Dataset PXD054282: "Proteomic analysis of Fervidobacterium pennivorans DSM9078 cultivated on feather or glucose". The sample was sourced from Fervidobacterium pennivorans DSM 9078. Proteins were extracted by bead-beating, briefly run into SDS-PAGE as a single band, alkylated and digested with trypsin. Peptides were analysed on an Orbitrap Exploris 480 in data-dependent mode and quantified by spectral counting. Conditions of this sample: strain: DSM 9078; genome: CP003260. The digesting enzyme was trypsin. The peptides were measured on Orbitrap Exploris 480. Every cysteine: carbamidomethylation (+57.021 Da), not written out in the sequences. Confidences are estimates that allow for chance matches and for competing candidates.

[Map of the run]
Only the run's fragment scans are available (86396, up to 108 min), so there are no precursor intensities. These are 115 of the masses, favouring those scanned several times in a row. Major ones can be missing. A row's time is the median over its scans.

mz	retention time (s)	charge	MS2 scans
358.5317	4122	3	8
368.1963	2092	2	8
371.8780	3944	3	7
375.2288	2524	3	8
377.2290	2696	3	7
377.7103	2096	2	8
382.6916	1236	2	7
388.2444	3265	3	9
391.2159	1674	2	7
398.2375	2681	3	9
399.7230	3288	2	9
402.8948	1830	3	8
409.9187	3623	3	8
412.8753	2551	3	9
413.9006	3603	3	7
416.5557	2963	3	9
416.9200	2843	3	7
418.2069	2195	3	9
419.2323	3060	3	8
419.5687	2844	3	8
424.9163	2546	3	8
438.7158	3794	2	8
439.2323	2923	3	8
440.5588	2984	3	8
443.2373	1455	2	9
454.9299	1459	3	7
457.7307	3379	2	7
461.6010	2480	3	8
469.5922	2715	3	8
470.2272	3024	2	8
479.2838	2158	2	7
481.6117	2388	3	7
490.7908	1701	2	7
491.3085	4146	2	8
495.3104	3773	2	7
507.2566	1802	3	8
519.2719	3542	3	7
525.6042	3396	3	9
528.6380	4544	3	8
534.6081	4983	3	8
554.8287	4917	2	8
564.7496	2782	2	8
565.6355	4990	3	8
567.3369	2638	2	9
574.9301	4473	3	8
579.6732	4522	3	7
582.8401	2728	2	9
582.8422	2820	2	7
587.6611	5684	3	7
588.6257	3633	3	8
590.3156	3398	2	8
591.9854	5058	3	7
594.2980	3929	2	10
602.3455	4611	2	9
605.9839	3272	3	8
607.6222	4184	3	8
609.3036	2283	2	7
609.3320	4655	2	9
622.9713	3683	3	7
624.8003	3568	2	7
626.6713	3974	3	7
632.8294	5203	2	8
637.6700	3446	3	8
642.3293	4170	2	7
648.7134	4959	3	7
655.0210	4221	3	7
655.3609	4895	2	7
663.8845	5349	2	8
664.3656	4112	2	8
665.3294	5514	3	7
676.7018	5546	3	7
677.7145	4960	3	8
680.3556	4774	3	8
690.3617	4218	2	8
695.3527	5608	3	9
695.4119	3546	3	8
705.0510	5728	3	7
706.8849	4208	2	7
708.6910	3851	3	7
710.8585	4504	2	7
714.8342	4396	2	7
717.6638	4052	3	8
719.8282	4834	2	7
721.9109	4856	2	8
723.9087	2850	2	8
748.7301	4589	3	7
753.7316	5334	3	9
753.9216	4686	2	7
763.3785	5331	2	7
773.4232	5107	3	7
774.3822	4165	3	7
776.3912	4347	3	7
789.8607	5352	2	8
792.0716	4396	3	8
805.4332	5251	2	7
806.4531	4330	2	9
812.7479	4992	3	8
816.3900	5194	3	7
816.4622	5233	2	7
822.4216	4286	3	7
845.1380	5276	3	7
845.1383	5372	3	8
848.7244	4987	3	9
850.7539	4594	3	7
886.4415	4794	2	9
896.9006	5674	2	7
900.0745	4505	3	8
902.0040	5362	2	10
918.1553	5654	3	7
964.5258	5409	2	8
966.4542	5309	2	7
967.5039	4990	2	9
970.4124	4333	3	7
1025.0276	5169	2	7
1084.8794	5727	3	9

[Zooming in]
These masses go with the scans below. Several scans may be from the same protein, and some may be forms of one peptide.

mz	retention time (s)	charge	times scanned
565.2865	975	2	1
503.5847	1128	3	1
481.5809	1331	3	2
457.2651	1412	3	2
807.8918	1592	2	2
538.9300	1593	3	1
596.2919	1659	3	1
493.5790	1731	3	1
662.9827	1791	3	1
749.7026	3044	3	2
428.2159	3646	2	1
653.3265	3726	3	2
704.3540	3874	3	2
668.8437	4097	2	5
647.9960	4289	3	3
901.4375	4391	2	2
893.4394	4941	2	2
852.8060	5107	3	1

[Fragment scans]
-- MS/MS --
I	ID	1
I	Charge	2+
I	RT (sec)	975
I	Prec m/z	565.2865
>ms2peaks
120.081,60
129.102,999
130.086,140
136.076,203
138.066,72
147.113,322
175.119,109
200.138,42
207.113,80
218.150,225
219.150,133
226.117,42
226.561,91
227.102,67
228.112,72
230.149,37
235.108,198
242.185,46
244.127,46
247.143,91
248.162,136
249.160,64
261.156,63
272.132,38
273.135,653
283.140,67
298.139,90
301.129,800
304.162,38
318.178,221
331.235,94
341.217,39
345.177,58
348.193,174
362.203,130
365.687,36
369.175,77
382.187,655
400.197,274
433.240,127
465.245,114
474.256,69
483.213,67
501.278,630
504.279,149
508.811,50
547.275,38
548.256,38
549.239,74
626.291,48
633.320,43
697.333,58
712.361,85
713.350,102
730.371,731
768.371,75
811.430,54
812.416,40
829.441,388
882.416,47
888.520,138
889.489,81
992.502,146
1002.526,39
Fragment ions: 129.10 y1-H2O, 301.13 b2, 730.37 y7, 382.19 b3-H2O, 273.14 a2, 829.44 y8, 147.11 y1, 400.20 b3, 136.08 imm Y, 504.28 y5, 992.50 y9, 130.09 y1-NH3, 248.16 y2, 362.20 y3, 433.24 y4, 713.35 y7-NH3, 298.14 internal PEA, 712.36 y7-H2O, 369.18 internal PEAA, 768.37 b7, 227.10 internal PE, 345.18 y3-NH3, 697.33 b6, 811.43 y8-H2O, 626.29 b5, 882.42 b8, 244.13 y5-NH3 2+, 633.32 y6, 812.42 y8-NH3, 230.15 y2-H2O, 365.69 y7 2+
Proposed sequence: HYVPEAANTK (99%)

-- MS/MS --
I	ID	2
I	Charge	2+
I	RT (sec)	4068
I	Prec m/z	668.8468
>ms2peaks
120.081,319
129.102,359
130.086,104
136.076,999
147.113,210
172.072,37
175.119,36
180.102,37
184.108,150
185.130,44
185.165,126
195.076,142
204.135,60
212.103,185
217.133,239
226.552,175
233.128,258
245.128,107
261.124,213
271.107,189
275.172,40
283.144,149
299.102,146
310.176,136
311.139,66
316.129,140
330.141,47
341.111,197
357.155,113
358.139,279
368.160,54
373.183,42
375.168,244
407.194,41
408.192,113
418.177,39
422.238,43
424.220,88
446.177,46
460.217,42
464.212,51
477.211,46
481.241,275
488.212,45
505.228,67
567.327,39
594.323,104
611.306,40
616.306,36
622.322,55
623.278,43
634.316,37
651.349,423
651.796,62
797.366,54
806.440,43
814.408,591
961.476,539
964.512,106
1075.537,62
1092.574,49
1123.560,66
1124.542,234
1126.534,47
Fragment ions: 129.10 y1-H2O, 120.08 imm F, 217.13 a2, 147.11 y1, 245.13 b2, 964.51 y10, 130.09 y1-NH3, 1075.54 y11-NH3, 204.14 y2, 622.32 y6, 1092.57 y11, 806.44 y8, 422.24 y4, 373.18 b3, 275.17 y3
Proposed sequence: PFQGTALAEFAGK (95%)

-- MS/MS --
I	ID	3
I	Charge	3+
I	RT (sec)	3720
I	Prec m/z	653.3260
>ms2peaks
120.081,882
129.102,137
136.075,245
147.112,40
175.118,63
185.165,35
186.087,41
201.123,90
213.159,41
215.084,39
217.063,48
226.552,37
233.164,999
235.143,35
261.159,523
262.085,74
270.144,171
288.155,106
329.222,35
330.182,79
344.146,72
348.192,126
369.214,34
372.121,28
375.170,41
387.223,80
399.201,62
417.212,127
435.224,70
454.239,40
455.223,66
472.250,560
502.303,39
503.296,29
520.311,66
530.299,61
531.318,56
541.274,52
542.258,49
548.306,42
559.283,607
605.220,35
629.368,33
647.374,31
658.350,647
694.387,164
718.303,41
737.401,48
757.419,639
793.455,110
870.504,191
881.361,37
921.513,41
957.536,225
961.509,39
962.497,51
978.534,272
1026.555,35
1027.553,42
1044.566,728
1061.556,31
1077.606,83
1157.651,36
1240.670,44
Fragment ions: 978.53 y8, 136.08 imm Y, 694.39 y5, 793.46 y6, 1077.61 y9, 262.09 b2, 175.12 y1, 530.30 y9-H2O 2+, 531.32 y4, 1240.67 y10, 375.17 b3, 718.30 b6, 921.51 y7, 961.51 y8-NH3, 881.36 b7, 605.22 b5
Proposed sequence: M[+15.9949]NIDDIYVGQVYEVKR (90%)
Likely interfering peptide: FLSSLVVSPNGGK (2+), giving 147.11 y1, 261.16 b2, 348.19 b3, 435.22 b4, 472.25 y5, 548.31 b5, 559.28 y6, 647.37 b6, 658.35 y7, 757.42 y8, 870.50 y9, 957.54 y10, 1044.57 b10, 1157.65 y12

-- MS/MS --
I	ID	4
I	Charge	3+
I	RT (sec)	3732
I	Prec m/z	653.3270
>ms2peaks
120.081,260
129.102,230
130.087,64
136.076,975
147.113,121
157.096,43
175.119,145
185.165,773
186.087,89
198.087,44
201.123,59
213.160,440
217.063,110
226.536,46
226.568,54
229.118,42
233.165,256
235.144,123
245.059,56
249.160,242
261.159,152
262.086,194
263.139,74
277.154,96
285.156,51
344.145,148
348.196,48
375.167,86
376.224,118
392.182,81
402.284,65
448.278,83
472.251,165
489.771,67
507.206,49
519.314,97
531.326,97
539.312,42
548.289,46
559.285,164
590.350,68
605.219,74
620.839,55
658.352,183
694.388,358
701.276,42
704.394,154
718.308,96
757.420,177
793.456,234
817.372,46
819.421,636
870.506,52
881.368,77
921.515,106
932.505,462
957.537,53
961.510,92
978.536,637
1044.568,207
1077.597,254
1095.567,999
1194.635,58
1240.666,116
Same precursor as scan 3 and at about the same time. Recurring here: that scan's y1, y4, y5, y6, y7, y8, y9 and y10.
Fragment ions: 136.08 imm Y, 978.54 y8, 694.39 y5, 1077.60 y9, 793.46 y6, 262.09 b2, 344.15 internal IDD, 175.12 y1, 376.22 internal IYV, 1240.67 y10, 921.52 y7, 531.33 y4, 718.31 b6, 961.51 y8-NH3, 375.17 b3, 392.18 internal DIY, 881.37 b7, 605.22 b5, 489.77 y8 2+, 402.28 y3, 245.06 b2-NH3, 620.84 y10 2+, 285.16 internal VGQ, 507.21 internal DDIY, 817.37 b7-CH4SO, 198.09 b2-CH4SO, 701.28 b6-NH3, 539.31 y9 2+
Proposed sequence: M[+15.9949]NIDDIYVGQVYEVKR (99%)
Likely interfering peptide: FLSSLVVSPNGGK (2+), giving 147.11 y1, 261.16 b2, 472.25 y5, 559.29 y6, 658.35 y7, 757.42 y8, 870.51 y9, 957.54 y10, 1044.57 b10

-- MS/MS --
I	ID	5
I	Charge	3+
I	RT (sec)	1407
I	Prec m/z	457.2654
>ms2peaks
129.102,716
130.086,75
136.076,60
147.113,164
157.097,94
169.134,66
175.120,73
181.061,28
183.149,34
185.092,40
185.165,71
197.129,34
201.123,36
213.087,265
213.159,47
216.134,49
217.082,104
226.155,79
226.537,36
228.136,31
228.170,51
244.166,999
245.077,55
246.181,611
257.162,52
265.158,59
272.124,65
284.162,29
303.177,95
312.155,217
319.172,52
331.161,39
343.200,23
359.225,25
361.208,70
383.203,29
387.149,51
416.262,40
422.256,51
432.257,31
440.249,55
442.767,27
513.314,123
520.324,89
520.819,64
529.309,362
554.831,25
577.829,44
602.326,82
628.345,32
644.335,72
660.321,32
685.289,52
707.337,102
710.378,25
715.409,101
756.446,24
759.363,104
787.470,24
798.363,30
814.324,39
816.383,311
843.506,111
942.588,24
Fragment ions: 843.51 y7, 715.41 y6, 602.33 y5, 175.12 y1, 422.26 y7 2+, 216.13 b2, 577.83 y10 2+, 331.16 b3
Proposed sequence: SKDPVKINEAIR (90%)
Likely interfering peptide: VGDDPIGSR (2+), giving 157.10 b2, 272.12 b3, 319.17 y3, 387.15 b4, 432.26 y4, 529.31 y5, 644.34 y6, 759.36 y7, 816.38 y8

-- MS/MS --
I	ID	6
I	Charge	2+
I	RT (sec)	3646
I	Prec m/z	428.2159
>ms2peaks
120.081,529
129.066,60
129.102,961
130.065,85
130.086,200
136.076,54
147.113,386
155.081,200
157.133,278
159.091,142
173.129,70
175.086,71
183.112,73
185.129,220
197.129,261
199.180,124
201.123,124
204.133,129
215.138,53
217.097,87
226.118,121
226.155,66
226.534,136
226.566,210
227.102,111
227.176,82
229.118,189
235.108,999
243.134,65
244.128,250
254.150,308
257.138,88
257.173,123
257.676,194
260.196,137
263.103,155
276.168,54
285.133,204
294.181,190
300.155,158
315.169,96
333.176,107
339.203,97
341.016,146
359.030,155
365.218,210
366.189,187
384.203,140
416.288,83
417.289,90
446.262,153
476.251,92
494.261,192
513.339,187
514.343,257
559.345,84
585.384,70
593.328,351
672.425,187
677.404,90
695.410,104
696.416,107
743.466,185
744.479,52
Fragment ions: 235.11 a2, 129.10 y1-H2O, 120.08 imm F, 147.11 y1, 593.33 y5, 365.22 y3, 130.09 y1-NH3, 494.26 y4, 294.18 y2, 300.16 internal VEA, 263.10 b2, 476.25 y4-H2O, 276.17 y2-H2O
Proposed sequence: DFVEAFK (99%)

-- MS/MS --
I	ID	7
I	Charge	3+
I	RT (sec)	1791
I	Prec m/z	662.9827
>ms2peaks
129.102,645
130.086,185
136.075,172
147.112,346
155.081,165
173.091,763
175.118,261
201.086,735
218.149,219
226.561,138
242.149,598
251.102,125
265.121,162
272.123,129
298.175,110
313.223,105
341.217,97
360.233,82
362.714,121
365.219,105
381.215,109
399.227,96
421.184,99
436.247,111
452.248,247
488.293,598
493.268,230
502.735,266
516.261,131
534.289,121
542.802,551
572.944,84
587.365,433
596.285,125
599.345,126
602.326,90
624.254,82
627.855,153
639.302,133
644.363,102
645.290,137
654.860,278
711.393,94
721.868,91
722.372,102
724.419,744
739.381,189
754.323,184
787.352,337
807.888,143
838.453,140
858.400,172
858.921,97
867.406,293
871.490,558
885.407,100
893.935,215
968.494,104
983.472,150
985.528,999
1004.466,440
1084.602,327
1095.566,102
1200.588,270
Fragment ions: 173.09 a2, 201.09 b2, 129.10 y1-H2O, 1004.47 y8, 147.11 y1, 787.35 b8, 867.41 y7, 1200.59 y10, 502.74 y8 2+, 218.15 y2, 893.94 y16 2+, 130.09 y1-NH3, 754.32 y6, 136.08 imm Y, 858.40 y15 2+, 983.47 b10, 807.89 y14 2+, 639.30 y5, 272.12 b3, 381.22 y3, 722.37 y12 2+ 13C, 885.41 b16 2+, 721.87 y12 2+
Proposed sequence: AEATGDKNPVHLDEEYAK (99%)

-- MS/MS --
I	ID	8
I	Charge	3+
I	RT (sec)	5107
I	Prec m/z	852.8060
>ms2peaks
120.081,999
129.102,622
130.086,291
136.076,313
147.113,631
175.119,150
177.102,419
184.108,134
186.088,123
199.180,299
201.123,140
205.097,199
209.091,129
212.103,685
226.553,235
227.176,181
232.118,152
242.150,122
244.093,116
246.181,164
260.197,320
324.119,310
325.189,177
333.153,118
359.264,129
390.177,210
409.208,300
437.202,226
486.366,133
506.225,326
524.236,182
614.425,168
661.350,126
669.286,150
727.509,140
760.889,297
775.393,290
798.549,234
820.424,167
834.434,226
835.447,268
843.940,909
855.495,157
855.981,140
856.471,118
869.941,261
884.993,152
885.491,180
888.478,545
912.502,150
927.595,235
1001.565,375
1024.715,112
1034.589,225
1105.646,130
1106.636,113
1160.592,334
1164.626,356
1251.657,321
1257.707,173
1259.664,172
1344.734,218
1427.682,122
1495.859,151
Fragment ions: 120.08 imm F, 147.11 y1, 129.10 y1-H2O, 177.10 a2, 130.09 y1-NH3, 1034.59 y20 2+, 390.18 b4, 205.10 b2, 325.19 internal NPI, 246.18 y2, 855.50 y16 2+, 1495.86 y14, 359.26 y3, 333.15 b3
Proposed sequence: GFQGVSGTITIDANGNPIKDVIIVK (90%)
Likely interfering peptide: QPDLSYIINSANEIK (2+), giving 260.20 y2, 661.35 y6, 775.39 y7, 888.48 y8, 1001.57 y9, 1164.63 y10, 1251.66 y11

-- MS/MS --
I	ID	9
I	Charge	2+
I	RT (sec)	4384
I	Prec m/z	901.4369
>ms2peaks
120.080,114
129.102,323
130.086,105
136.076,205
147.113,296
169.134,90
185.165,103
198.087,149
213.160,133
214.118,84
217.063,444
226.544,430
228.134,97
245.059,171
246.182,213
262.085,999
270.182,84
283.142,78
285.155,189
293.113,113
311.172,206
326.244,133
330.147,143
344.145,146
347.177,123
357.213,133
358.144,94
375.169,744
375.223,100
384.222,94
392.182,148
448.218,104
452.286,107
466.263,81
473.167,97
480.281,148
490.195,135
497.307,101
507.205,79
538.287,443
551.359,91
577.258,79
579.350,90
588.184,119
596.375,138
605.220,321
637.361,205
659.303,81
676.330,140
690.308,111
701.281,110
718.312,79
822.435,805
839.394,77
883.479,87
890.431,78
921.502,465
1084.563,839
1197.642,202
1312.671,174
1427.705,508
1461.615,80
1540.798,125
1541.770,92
Compared with scan 3, the neutral mass is about 156.10 Da lighter. Shared peaks include scan 3's b2, b3, b5 and b6. Shifted by that mass: that scan's y4 to 375.22 (y3 here), y5 to 538.29 (y4 here), y6 to 637.36 (y5 here), y8 to 822.44 (y7 here), y9 to 921.50 (y8 here).
Fragment ions: 262.09 b2, 1084.56 y9, 822.44 y7, 375.17 b3, 1427.71 y12, 921.50 y8, 538.29 y4, 129.10 y1-H2O, 605.22 b5, 147.11 y1, 246.18 y2, 311.17 b3-CH4SO, 637.36 y5, 136.08 imm Y, 1197.64 y10, 285.16 internal VGQ, 1312.67 y11, 245.06 b2-NH3, 198.09 b2-CH4SO, 392.18 internal DIY, 344.15 internal IDD, 490.20 b4, 357.21 y3-H2O, 1540.80 y13, 347.18 a3, 293.11 internal YE, 690.31 a6, 701.28 b6-NH3, 130.09 y1-NH3, 448.22 internal YVGQ, 375.22 y3, 473.17 b4-NH3, 228.13 internal NI, 358.14 b3-NH3, 384.22 internal VGQV, 718.31 b6, 507.21 internal DDIY
Proposed sequence: M[+15.9949]NIDDIYVGQVYEVK (99%)

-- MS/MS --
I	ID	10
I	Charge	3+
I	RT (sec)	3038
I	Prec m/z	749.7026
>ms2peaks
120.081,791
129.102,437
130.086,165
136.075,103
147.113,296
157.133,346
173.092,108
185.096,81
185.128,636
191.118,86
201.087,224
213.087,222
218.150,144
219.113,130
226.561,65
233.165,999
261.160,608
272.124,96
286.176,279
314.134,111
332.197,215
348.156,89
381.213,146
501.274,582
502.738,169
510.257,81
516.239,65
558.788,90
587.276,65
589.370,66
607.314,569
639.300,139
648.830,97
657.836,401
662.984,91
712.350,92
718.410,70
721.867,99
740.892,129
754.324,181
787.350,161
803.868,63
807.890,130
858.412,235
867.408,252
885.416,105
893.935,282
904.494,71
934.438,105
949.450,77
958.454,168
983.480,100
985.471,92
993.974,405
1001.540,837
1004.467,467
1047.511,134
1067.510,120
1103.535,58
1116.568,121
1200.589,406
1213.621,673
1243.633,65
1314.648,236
Against scan 7, this peptide measures about 260.16 Da heavier. Recurring here: scan 7's y7, y8, y8 2+, y10, y12 2+, y14 2+, y15 2+ and y16 2+. Moved by the same mass: that scan's b8 to 1047.51 (b10 here), b10 to 1243.63 (b12 here).
Fragment ions: 233.17 a2, 120.08 imm F, 261.16 b2, 1004.47 y8, 129.10 y1-H2O, 1200.59 y10, 993.97 y18 2+, 147.11 y1, 893.94 y16 2+, 867.41 y7, 858.41 y15 2+, 201.09 internal AE, 332.20 b3, 754.32 y6, 502.74 y8 2+, 958.45 y17 2+, 130.09 y1-NH3, 381.21 y3, 218.15 y2, 639.30 y5, 1047.51 b10, 807.89 y14 2+, 219.11 internal FA, 1067.51 y19 2+, 173.09 internal AT, 885.42 y16-NH3 2+, 136.08 imm Y, 721.87 y12 2+, 272.12 internal AEA, 662.98 y18 3+, 348.16 internal FAE, 191.12 internal FA-CO, 510.26 y4, 949.45 y17-H2O 2+, 1243.63 b12, 1103.54 y9
Proposed sequence: LFAEATGDKNPVHLDEEYAK (99%)

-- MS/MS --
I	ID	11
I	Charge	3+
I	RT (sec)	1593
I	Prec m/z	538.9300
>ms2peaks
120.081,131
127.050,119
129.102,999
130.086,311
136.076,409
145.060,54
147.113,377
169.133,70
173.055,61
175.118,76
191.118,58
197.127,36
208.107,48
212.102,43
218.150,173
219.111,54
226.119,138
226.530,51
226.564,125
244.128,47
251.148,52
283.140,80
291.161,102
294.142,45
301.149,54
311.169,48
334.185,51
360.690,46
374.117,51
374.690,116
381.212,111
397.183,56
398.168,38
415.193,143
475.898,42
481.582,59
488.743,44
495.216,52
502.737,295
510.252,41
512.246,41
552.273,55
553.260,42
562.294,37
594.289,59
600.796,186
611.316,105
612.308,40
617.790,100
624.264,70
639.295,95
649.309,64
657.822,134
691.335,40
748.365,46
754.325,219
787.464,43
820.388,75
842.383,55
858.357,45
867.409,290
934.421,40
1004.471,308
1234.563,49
Relative to scan 7, the neutral mass is about 372.16 Da lighter. Shared peaks include that scan's y1, y2, y3, y5, y6, y7, y8 and y8 2+. Moved by the same mass: scan 7's b8 to 415.19 (b4 here), b10 to 611.32 (b6 here).
Fragment ions: 129.10 y1-H2O, 136.08 imm Y, 147.11 y1, 130.09 y1-NH3, 1004.47 y8, 502.74 y8 2+, 867.41 y7, 754.33 y6, 600.80 y10 2+, 218.15 y2, 415.19 b4, 657.82 y11 2+, 374.69 b7 2+, 381.21 y3, 611.32 b6, 617.79 b11 2+, 639.30 y5, 283.14 b3-H2O, 169.13 internal PV-CO, 649.31 y11-NH3 2+, 173.06 b2, 594.29 b6-NH3, 481.58 y12 3+, 397.18 b4-H2O, 552.27 y9 2+, 301.15 b3, 145.06 a2, 495.22 b5-NH3, 251.15 internal HL, 334.19 internal PVH, 374.12 internal DEE, 1234.56 b11, 311.17 internal NPV, 244.13 internal DK, 748.37 b7, 488.74 b9 2+, 212.10 internal NP, 553.26 b10 2+, 510.25 y4, 512.25 b5, 691.34 internal PVHLDE, 398.17 b4-NH3, 562.29 internal PVHLD, 197.13 internal PV
Proposed sequence: GDKNPVHLDEEYAK (99%)

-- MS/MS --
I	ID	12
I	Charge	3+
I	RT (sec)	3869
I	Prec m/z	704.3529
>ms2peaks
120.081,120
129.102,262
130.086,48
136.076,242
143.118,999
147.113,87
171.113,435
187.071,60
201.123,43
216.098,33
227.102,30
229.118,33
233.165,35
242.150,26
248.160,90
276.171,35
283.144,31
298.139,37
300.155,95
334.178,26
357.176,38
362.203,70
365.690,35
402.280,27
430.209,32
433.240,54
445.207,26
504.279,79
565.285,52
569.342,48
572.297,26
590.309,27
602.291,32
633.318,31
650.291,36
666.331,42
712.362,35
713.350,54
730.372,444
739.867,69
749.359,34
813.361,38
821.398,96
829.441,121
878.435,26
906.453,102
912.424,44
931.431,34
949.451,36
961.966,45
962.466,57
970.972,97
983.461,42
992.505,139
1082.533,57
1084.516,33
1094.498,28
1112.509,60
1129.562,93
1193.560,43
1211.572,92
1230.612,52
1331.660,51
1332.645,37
Compared with scan 1, this peptide measures about 981.48 Da heavier. Shared peaks include that scan's y2, y3, y4, y5, y7, y7 2+, y8 and y9.
Fragment ions: 143.12 a2, 730.37 y7, 171.11 b2, 129.10 y1-H2O, 136.08 imm Y, 992.51 y9, 829.44 y8, 120.08 imm F, 906.45 y16 2+, 970.97 y17 2+, 821.40 y14 2+, 300.16 b3, 1129.56 y10, 248.16 y2, 147.11 y1, 504.28 y5, 362.20 y3, 739.87 b13 2+, 187.07 internal EG, 962.47 y17-NH3 2+, 713.35 y7-NH3, 433.24 y4, 1230.61 y11, 565.29 y10 2+, 1331.66 y12, 130.09 y1-NH3, 961.97 y17-H2O 2+, 201.12 internal VE-CO, 666.33 y12 2+, 357.18 b4, 298.14 internal PEA, 365.69 y7 2+, 712.36 y7-H2O, 216.10 internal NT, 229.12 internal VE, 633.32 b6, 227.10 internal PE, 334.18 internal GLY
Proposed sequence: AVEGLYFTTHYVPEAANTK (99%)

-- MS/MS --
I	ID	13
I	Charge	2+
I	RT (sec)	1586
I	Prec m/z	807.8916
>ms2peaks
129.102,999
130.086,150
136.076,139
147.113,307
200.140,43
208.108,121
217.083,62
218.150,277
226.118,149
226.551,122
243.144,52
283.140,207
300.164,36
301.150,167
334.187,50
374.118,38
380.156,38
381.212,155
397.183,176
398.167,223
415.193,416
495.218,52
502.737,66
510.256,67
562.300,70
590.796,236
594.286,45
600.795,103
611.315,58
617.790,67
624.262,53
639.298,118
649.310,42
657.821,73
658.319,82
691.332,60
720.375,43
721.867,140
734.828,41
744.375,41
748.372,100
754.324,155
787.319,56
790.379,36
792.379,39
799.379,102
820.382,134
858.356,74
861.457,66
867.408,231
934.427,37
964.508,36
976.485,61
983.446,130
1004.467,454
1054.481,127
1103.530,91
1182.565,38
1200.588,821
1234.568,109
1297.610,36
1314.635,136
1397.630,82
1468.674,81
Same neutral mass as scan 11, at another charge and at about the same time. Recurring here: scan 11's y4, y5, y6, y7, y8, y8 2+, y10 2+ and y11 2+.
Fragment ions: 129.10 y1-H2O, 1200.59 y10, 1004.47 y8, 415.19 b4, 147.11 y1, 218.15 y2, 867.41 y7, 398.17 b4-NH3, 283.14 b3-H2O, 397.18 b4-H2O, 301.15 b3, 754.32 y6, 381.21 y3, 130.09 y1-NH3, 721.87 y12 2+, 136.08 imm Y, 1314.64 y11, 639.30 y5, 1234.57 b11, 600.80 y10 2+, 799.38 precursor-NH3 2+, 748.37 b7, 1103.53 y9, 1397.63 b12, 658.32 y11 2+ 13C, 1468.67 b13, 657.82 y11 2+, 562.30 internal PVHLD, 617.79 b11 2+, 510.26 y4, 861.46 b8, 502.74 y8 2+, 976.49 b9, 611.32 b6, 243.14 internal KN, 495.22 b5-NH3, 334.19 internal PVH, 594.29 b6-NH3, 720.38 a7, 200.14 y2-H2O, 649.31 y11-NH3 2+, 374.12 internal DEE, 1297.61 y11-NH3
Proposed sequence: GDKNPVHLDEEYAK (99%)

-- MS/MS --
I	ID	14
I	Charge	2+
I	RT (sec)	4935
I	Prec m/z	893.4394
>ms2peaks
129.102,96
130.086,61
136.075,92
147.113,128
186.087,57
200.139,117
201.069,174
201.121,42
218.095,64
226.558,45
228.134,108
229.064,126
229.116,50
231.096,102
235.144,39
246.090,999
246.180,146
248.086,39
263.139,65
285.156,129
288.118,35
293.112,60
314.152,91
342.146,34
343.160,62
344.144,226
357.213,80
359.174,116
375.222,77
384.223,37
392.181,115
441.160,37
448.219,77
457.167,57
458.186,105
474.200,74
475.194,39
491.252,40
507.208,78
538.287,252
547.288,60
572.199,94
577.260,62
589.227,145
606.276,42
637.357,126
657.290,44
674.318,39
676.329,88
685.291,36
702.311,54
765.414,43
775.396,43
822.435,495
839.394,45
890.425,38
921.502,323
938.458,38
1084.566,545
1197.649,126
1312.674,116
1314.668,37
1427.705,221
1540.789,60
Relative to scan 9, the neutral mass is about 16.00 Da lighter. Recurring here: that scan's y5, y7, y8, y9, y10, y11, y12 and y13. Moved by the same mass: that scan's b2 to 246.09, b3 to 359.17, b4 to 474.20, b5 to 589.23, b6 to 702.31.
Fragment ions: 246.09 b2, 1084.57 y9, 822.44 y7, 921.50 y8, 538.29 y4, 344.14 internal IDD, 1427.71 y12, 246.18 y2, 589.23 b5, 285.16 internal VGQ, 147.11 y1, 229.06 b2-NH3, 637.36 y5, 1197.65 y10, 200.14 internal NI-CO, 359.17 b3, 1312.67 y11, 392.18 internal DIY, 228.13 internal NI, 458.19 internal NIDD, 129.10 y1-H2O, 572.20 b5-NH3, 136.08 imm Y, 357.21 y3-H2O, 507.21 internal DDIY, 375.22 y3, 448.22 internal YVGQ, 474.20 b4, 263.14 internal YV, 218.10 a2, 343.16 internal NID, 130.09 y1-NH3, 1540.79 y13, 293.11 internal YE, 186.09 internal GQ, 702.31 b6, 765.41 y6, 491.25 internal DIYV, 235.14 internal YV-CO, 674.32 a6, 384.22 internal VGQV, 685.29 b6-NH3, 342.15 b3-NH3
Proposed sequence: MNIDDIYVGQVYEVK (99%)

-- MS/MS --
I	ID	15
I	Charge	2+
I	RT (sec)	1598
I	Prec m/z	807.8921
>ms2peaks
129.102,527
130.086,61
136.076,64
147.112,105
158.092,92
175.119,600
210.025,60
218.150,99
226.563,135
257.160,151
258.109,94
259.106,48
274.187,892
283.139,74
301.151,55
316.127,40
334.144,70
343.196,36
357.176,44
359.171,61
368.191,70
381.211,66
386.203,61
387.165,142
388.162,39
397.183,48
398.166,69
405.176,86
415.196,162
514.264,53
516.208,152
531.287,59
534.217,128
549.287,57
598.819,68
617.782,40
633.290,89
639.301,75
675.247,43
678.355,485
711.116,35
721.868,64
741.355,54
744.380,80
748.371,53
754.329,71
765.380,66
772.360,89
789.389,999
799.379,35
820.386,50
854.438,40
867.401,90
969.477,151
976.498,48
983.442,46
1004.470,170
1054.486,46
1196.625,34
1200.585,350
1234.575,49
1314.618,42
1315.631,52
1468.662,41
Same precursor as scan 13 and at about the same time. Recurring here: scan 13's y3, y5, y6, y7, y8, y10, y11 and y12 2+.
Fragment ions: 129.10 y1-H2O, 1200.59 y10, 1004.47 y8, 415.20 b4, 147.11 y1, 218.15 y2, 867.40 y7, 639.30 y5, 283.14 b3-H2O, 754.33 y6, 398.17 b4-NH3, 381.21 y3, 721.87 y12 2+, 136.08 imm Y, 130.09 y1-NH3, 301.15 b3, 748.37 b7, 1315.63 y11 13C, 1234.58 b11, 397.18 b4-H2O, 976.50 b9, 1314.62 y11, 1468.66 b13, 617.78 b11 2+, 799.38 precursor-NH3 2+
Proposed sequence: GDKNPVHLDEEYAK (99%)

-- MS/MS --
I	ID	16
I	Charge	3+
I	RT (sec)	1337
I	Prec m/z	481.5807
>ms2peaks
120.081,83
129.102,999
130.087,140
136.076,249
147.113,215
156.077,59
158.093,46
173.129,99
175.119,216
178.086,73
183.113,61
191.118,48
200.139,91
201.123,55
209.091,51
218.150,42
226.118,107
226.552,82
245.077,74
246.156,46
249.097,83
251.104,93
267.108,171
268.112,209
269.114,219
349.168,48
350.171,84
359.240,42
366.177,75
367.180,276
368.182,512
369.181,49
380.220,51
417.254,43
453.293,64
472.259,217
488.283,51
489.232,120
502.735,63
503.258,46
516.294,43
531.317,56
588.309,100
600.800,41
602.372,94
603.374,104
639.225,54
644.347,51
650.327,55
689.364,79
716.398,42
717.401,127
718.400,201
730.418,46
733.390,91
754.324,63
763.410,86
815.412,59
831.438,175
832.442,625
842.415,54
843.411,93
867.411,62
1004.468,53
Relative to scan 11, the neutral mass is about 172.05 Da lighter. Shared peaks include scan 11's y1, y2, y6, y7, y8, y8 2+ and y10 2+.
Fragment ions: 129.10 y1-H2O, 136.08 imm Y, 147.11 y1, 130.09 y1-NH3, 226.12 b2-NH3, 200.14 y2-H2O, 754.32 y6, 502.74 y8 2+, 867.41 y7, 201.12 y2-NH3, 1004.47 y8, 218.15 y2, 600.80 y10 2+
Proposed sequence: KNPVHLDEEYAK (90%)

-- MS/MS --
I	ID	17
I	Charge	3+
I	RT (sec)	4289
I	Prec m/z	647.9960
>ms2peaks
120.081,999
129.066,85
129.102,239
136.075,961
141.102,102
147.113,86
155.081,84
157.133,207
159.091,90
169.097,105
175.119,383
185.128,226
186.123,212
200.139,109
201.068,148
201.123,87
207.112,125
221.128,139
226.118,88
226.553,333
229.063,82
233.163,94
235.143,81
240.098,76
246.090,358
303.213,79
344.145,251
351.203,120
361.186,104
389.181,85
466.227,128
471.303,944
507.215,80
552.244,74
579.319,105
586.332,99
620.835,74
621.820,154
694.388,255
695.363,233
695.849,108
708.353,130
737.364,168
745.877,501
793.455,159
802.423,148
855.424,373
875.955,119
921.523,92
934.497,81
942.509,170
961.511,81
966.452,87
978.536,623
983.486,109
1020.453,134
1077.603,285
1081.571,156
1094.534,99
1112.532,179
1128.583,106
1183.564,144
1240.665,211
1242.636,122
Relative to scan 3, the neutral mass is about 15.99 Da lighter. The peaks in common include scan 3's y1, y5, y6, y8, y9 and y10. Shifted by that mass: scan 3's b2 to 246.09.
Fragment ions: 136.08 imm Y, 978.54 y8, 175.12 y1, 246.09 b2, 1077.60 y9, 694.39 y5, 344.15 internal IDD, 1240.67 y10, 793.46 y6, 229.06 b2-NH3, 961.51 y8-NH3, 303.21 y2, 620.84 y10 2+
Proposed sequence: MNIDDIYVGQVYEVKR (99%)

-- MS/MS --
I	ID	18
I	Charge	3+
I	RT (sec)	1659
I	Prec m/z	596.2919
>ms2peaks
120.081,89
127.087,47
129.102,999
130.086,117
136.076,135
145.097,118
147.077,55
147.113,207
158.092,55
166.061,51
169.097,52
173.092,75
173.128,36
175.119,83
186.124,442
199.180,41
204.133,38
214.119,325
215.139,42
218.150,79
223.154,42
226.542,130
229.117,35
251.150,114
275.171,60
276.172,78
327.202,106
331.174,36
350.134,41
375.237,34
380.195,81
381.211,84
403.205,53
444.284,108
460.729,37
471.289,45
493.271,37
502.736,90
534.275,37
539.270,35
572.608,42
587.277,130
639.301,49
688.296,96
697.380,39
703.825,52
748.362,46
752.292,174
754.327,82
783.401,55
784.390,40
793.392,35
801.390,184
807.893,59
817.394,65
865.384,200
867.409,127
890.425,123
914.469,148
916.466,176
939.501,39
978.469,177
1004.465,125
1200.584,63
Against scan 15, this peptide measures about 172.08 Da heavier. Recurring here: scan 15's y1, y2, y3, y5, y6, y7, y8 and y10. Shifted by that mass, divided by the ion's charge: that scan's b4 to 587.28 (b6 here), b11 2+ to 703.83 (b13 2+ here), y12 2+ to 807.89 (y14 2+ here).
Fragment ions: 129.10 y1-H2O, 147.11 y1, 136.08 imm Y, 587.28 b6, 867.41 y7, 1004.47 y8, 145.10 a2, 130.09 y1-NH3, 502.74 y8 2+, 381.21 y3, 754.33 y6, 218.15 y2, 173.09 b2, 1200.58 y10, 807.89 y14 2+, 783.40 b8, 703.83 b13 2+, 639.30 y5, 460.73 b9 2+
Proposed sequence: ATGDKNPVHLDEEYAK (99%)

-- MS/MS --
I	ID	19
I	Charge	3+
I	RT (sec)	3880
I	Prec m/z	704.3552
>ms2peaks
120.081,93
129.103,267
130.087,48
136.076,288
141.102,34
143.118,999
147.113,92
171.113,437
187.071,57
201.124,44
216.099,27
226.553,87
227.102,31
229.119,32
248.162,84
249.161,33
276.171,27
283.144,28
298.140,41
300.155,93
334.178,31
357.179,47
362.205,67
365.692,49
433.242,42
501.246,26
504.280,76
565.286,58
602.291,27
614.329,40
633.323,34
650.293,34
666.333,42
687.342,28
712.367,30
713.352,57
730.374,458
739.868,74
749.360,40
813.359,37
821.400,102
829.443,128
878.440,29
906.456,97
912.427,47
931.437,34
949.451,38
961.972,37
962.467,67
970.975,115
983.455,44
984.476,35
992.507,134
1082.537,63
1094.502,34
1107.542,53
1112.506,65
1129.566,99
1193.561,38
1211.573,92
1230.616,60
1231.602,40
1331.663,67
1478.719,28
The same precursor as scan 12 and at about the same time. Recurring here: that scan's y10, y10 2+, y11, y12, y12 2+, y14 2+, y16 2+ and y17 2+.
Fragment ions: 143.12 a2, 730.37 y7, 171.11 b2, 136.08 imm Y, 129.10 y1-H2O, 992.51 y9, 829.44 y8, 970.98 y17 2+, 821.40 y14 2+, 1129.57 y10, 906.46 y16 2+, 120.08 imm F, 300.16 b3, 147.11 y1, 248.16 y2, 504.28 y5, 739.87 b13 2+, 362.21 y3, 962.47 y17-NH3 2+, 1331.66 y12, 1230.62 y11, 565.29 y10 2+, 713.35 y7-NH3, 187.07 internal EG, 365.69 y7 2+, 130.09 y1-NH3, 357.18 b4, 201.12 internal VE-CO, 433.24 y4, 666.33 y12 2+, 298.14 internal PEA, 961.97 y17-H2O 2+, 633.32 b6, 229.12 internal VE, 227.10 internal PE, 334.18 internal GLY, 712.37 y7-H2O, 216.10 internal NT, 501.25 internal THYV
Proposed sequence: AVEGLYFTTHYVPEAANTK (99%)

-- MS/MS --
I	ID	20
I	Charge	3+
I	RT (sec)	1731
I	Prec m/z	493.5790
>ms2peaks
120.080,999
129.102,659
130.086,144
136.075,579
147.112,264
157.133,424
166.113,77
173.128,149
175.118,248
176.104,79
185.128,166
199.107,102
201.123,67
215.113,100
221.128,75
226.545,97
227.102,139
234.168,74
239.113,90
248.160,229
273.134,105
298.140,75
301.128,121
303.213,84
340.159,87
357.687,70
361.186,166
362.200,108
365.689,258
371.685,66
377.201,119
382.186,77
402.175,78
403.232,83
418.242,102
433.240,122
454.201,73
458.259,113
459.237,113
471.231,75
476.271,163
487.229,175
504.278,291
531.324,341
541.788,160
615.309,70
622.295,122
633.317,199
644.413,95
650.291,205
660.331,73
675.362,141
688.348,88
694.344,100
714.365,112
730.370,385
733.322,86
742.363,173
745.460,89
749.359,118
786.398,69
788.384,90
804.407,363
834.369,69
Against scan 1, this peptide measures about 349.16 Da heavier. The peaks in common include scan 1's y1, y2, y3, y4, y5, y6, y7 and y7 2+. Moved by the same mass: scan 1's b2 to 650.29 (b5 here), b3 to 749.36 (b6 here).
Fragment ions: 120.08 imm F, 129.10 y1-H2O, 136.08 imm Y, 730.37 y7, 504.28 y5, 147.11 y1, 365.69 y7 2+, 248.16 y2, 650.29 b5, 633.32 y6, 487.23 b4, 130.09 y1-NH3, 622.30 a5, 433.24 y4, 749.36 b6, 459.24 a4, 362.20 y3, 340.16 internal TTH, 402.18 internal THY, 298.14 internal PEA, 221.13 a2, 615.31 y6-H2O
Proposed sequence: FTTHYVPEAANTK (99%)

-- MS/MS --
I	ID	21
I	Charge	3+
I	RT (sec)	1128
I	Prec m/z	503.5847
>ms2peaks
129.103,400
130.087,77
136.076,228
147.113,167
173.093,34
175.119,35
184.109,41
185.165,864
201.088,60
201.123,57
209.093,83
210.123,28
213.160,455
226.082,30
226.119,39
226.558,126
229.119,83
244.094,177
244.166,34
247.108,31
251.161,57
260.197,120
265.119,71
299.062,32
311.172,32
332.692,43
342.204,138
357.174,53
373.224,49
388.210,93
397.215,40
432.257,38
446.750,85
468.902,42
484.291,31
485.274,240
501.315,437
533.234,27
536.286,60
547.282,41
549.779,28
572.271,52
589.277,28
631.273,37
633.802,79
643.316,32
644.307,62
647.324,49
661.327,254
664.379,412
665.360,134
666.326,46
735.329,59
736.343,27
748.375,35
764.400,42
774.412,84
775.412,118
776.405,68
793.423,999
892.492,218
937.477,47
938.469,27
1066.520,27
Fragment ions: 129.10 y1-H2O, 661.33 y5, 136.08 imm Y, 147.11 y1, 774.41 y6, 633.80 y10 2+, 130.09 y1-NH3, 644.31 y5-NH3, 735.33 b6, 572.27 b5, 937.48 y7, 547.28 y4, 226.12 b2-NH3, 432.26 y3, 643.32 y5-H2O, 589.28 y9-H2O 2+, 1066.52 y8
Proposed sequence: NKAEEYINDREK (99%)

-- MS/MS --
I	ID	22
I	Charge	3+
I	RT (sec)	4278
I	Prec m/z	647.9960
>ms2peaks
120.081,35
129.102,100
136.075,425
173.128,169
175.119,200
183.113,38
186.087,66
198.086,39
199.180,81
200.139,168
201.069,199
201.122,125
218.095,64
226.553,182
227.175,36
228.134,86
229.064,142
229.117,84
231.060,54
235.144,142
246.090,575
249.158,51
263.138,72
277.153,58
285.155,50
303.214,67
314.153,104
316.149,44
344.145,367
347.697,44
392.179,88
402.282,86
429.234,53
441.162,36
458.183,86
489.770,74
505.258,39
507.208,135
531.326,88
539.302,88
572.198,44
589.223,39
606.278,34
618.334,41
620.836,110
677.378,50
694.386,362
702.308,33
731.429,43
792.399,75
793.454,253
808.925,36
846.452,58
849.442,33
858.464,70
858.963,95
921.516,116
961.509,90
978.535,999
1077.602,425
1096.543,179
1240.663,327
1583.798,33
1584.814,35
The same precursor as scan 17 and at about the same time. Recurring here: that scan's y1, y2, y5, y6, y8, y9, y10 and y10 2+.
Fragment ions: 978.54 y8, 246.09 b2, 136.08 imm Y, 1077.60 y9, 344.15 internal IDD, 694.39 y5, 1240.66 y10, 793.45 y6, 175.12 y1, 200.14 internal NI-CO, 235.14 internal YV-CO, 229.06 b2-NH3, 507.21 internal DDIY, 201.12 internal ID-CO, 921.52 y7, 620.84 y10 2+, 961.51 y8-NH3, 392.18 internal DIY, 531.33 y4, 539.30 y9 2+, 402.28 y3, 228.13 internal NI, 458.18 internal NIDD, 229.12 internal ID, 792.40 y13 2+, 489.77 y8 2+, 263.14 internal YV, 303.21 y2, 186.09 internal GQ, 218.10 a2, 277.15 internal IY, 231.06 internal DD, 249.16 internal IY-CO, 677.38 y11 2+, 285.16 internal VGQ, 572.20 b5-NH3, 347.70 y5 2+, 589.22 b5, 1584.81 y13 13C, 702.31 b6, 1583.80 y13
Proposed sequence: MNIDDIYVGQVYEVKR (99%)

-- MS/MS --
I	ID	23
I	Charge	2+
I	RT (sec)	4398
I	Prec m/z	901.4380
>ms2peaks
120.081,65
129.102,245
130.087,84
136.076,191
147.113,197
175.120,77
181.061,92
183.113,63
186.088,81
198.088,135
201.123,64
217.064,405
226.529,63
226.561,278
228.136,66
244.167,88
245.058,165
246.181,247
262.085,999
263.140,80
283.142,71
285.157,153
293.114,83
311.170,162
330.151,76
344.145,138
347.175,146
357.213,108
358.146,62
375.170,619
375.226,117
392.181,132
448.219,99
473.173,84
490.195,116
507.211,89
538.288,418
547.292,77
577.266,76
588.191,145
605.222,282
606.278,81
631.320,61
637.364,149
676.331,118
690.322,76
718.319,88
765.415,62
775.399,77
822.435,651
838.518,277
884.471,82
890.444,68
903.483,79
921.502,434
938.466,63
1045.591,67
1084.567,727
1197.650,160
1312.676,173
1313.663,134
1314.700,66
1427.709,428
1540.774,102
Same precursor as scan 9 and at about the same time. The peaks in common include scan 9's y4, y7, y8, y9, y10, y11, y12 and y13.
Fragment ions: 262.09 b2, 1084.57 y9, 822.44 y7, 375.17 b3, 921.50 y8, 1427.71 y12, 538.29 y4, 605.22 b5, 246.18 y2, 129.10 y1-H2O, 147.11 y1, 136.08 imm Y, 1312.68 y11, 245.06 b2-NH3, 311.17 b3-CH4SO, 1197.65 y10, 285.16 internal VGQ, 347.18 a3, 588.19 b5-NH3, 344.15 internal IDD, 198.09 b2-CH4SO, 392.18 internal DIY, 375.23 y3, 490.20 b4, 357.21 y3-H2O, 1540.77 y13, 448.22 internal YVGQ, 507.21 internal DDIY, 130.09 y1-NH3, 473.17 b4-NH3, 293.11 internal YE, 186.09 internal GQ, 263.14 internal YV, 903.48 y8-H2O, 228.14 internal NI, 765.42 y6, 358.15 b3-NH3
Proposed sequence: M[+15.9949]NIDDIYVGQVYEVK (99%)

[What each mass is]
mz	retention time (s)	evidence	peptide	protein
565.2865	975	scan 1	HYVPEAANTK	Amino acid/amide ABC transporter substrate-binding protein, HAAT family (H9UDH3)
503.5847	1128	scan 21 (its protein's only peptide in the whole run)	NKAEEYINDREK	DUF1232 domain-containing protein (H9UB00) (rests on one peptide)
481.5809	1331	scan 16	KNPVHLDEEYAK	Acyl dehydratase (H9UAY7)
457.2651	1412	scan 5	SKDPVKINEAIR	Amino acid/amide ABC transporter substrate-binding protein, HAAT family (H9UDH3)
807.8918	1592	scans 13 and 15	GDKNPVHLDEEYAK	Acyl dehydratase (H9UAY7)
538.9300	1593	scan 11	GDKNPVHLDEEYAK	Acyl dehydratase (H9UAY7)
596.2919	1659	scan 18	ATGDKNPVHLDEEYAK	Acyl dehydratase (H9UAY7)
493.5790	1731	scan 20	FTTHYVPEAANTK	Amino acid/amide ABC transporter substrate-binding protein, HAAT family (H9UDH3)
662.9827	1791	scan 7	AEATGDKNPVHLDEEYAK	Acyl dehydratase (H9UAY7)
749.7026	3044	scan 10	LFAEATGDKNPVHLDEEYAK	Acyl dehydratase (H9UAY7)
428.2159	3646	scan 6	DFVEAFK	Amino acid/amide ABC transporter substrate-binding protein, HAAT family (H9UDH3)
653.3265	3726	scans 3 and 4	M[+15.9949]NIDDIYVGQVYEVKR	Acyl dehydratase (H9UAY7)
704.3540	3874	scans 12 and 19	AVEGLYFTTHYVPEAANTK	Amino acid/amide ABC transporter substrate-binding protein, HAAT family (H9UDH3)
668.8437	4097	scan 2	PFQGTALAEFAGK	Amino acid/amide ABC transporter substrate-binding protein, HAAT family (H9UDH3)
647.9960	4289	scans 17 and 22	MNIDDIYVGQVYEVKR	Acyl dehydratase (H9UAY7)
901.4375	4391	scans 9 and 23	M[+15.9949]NIDDIYVGQVYEVK	Acyl dehydratase (H9UAY7)
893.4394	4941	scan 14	MNIDDIYVGQVYEVK	Acyl dehydratase (H9UAY7)
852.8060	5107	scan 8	GFQGVSGTITIDANGNPIKDVIIVK	Amino acid/amide ABC transporter substrate-binding protein, HAAT family (H9UDH3)

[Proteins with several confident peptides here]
- Scans 1, 2, 5, 6, 8, 12, 19 and 20: 7 peptides of Amino acid/amide ABC transporter substrate-binding protein, HAAT family (Ferpe_1497, H9UDH3). These scans cover residues 136-148, 255-273, 277-283, 313-324 and 328-352 of its 370 residues.
- Scans 3, 4, 7, 9, 10, 11, 13, 14, 15, 16, 17, 18, 22 and 23: 7 peptides of Acyl dehydratase (Ferpe_0542, H9UAY7). These scans cover residues 1-16 and 25-44 of its 133 residues.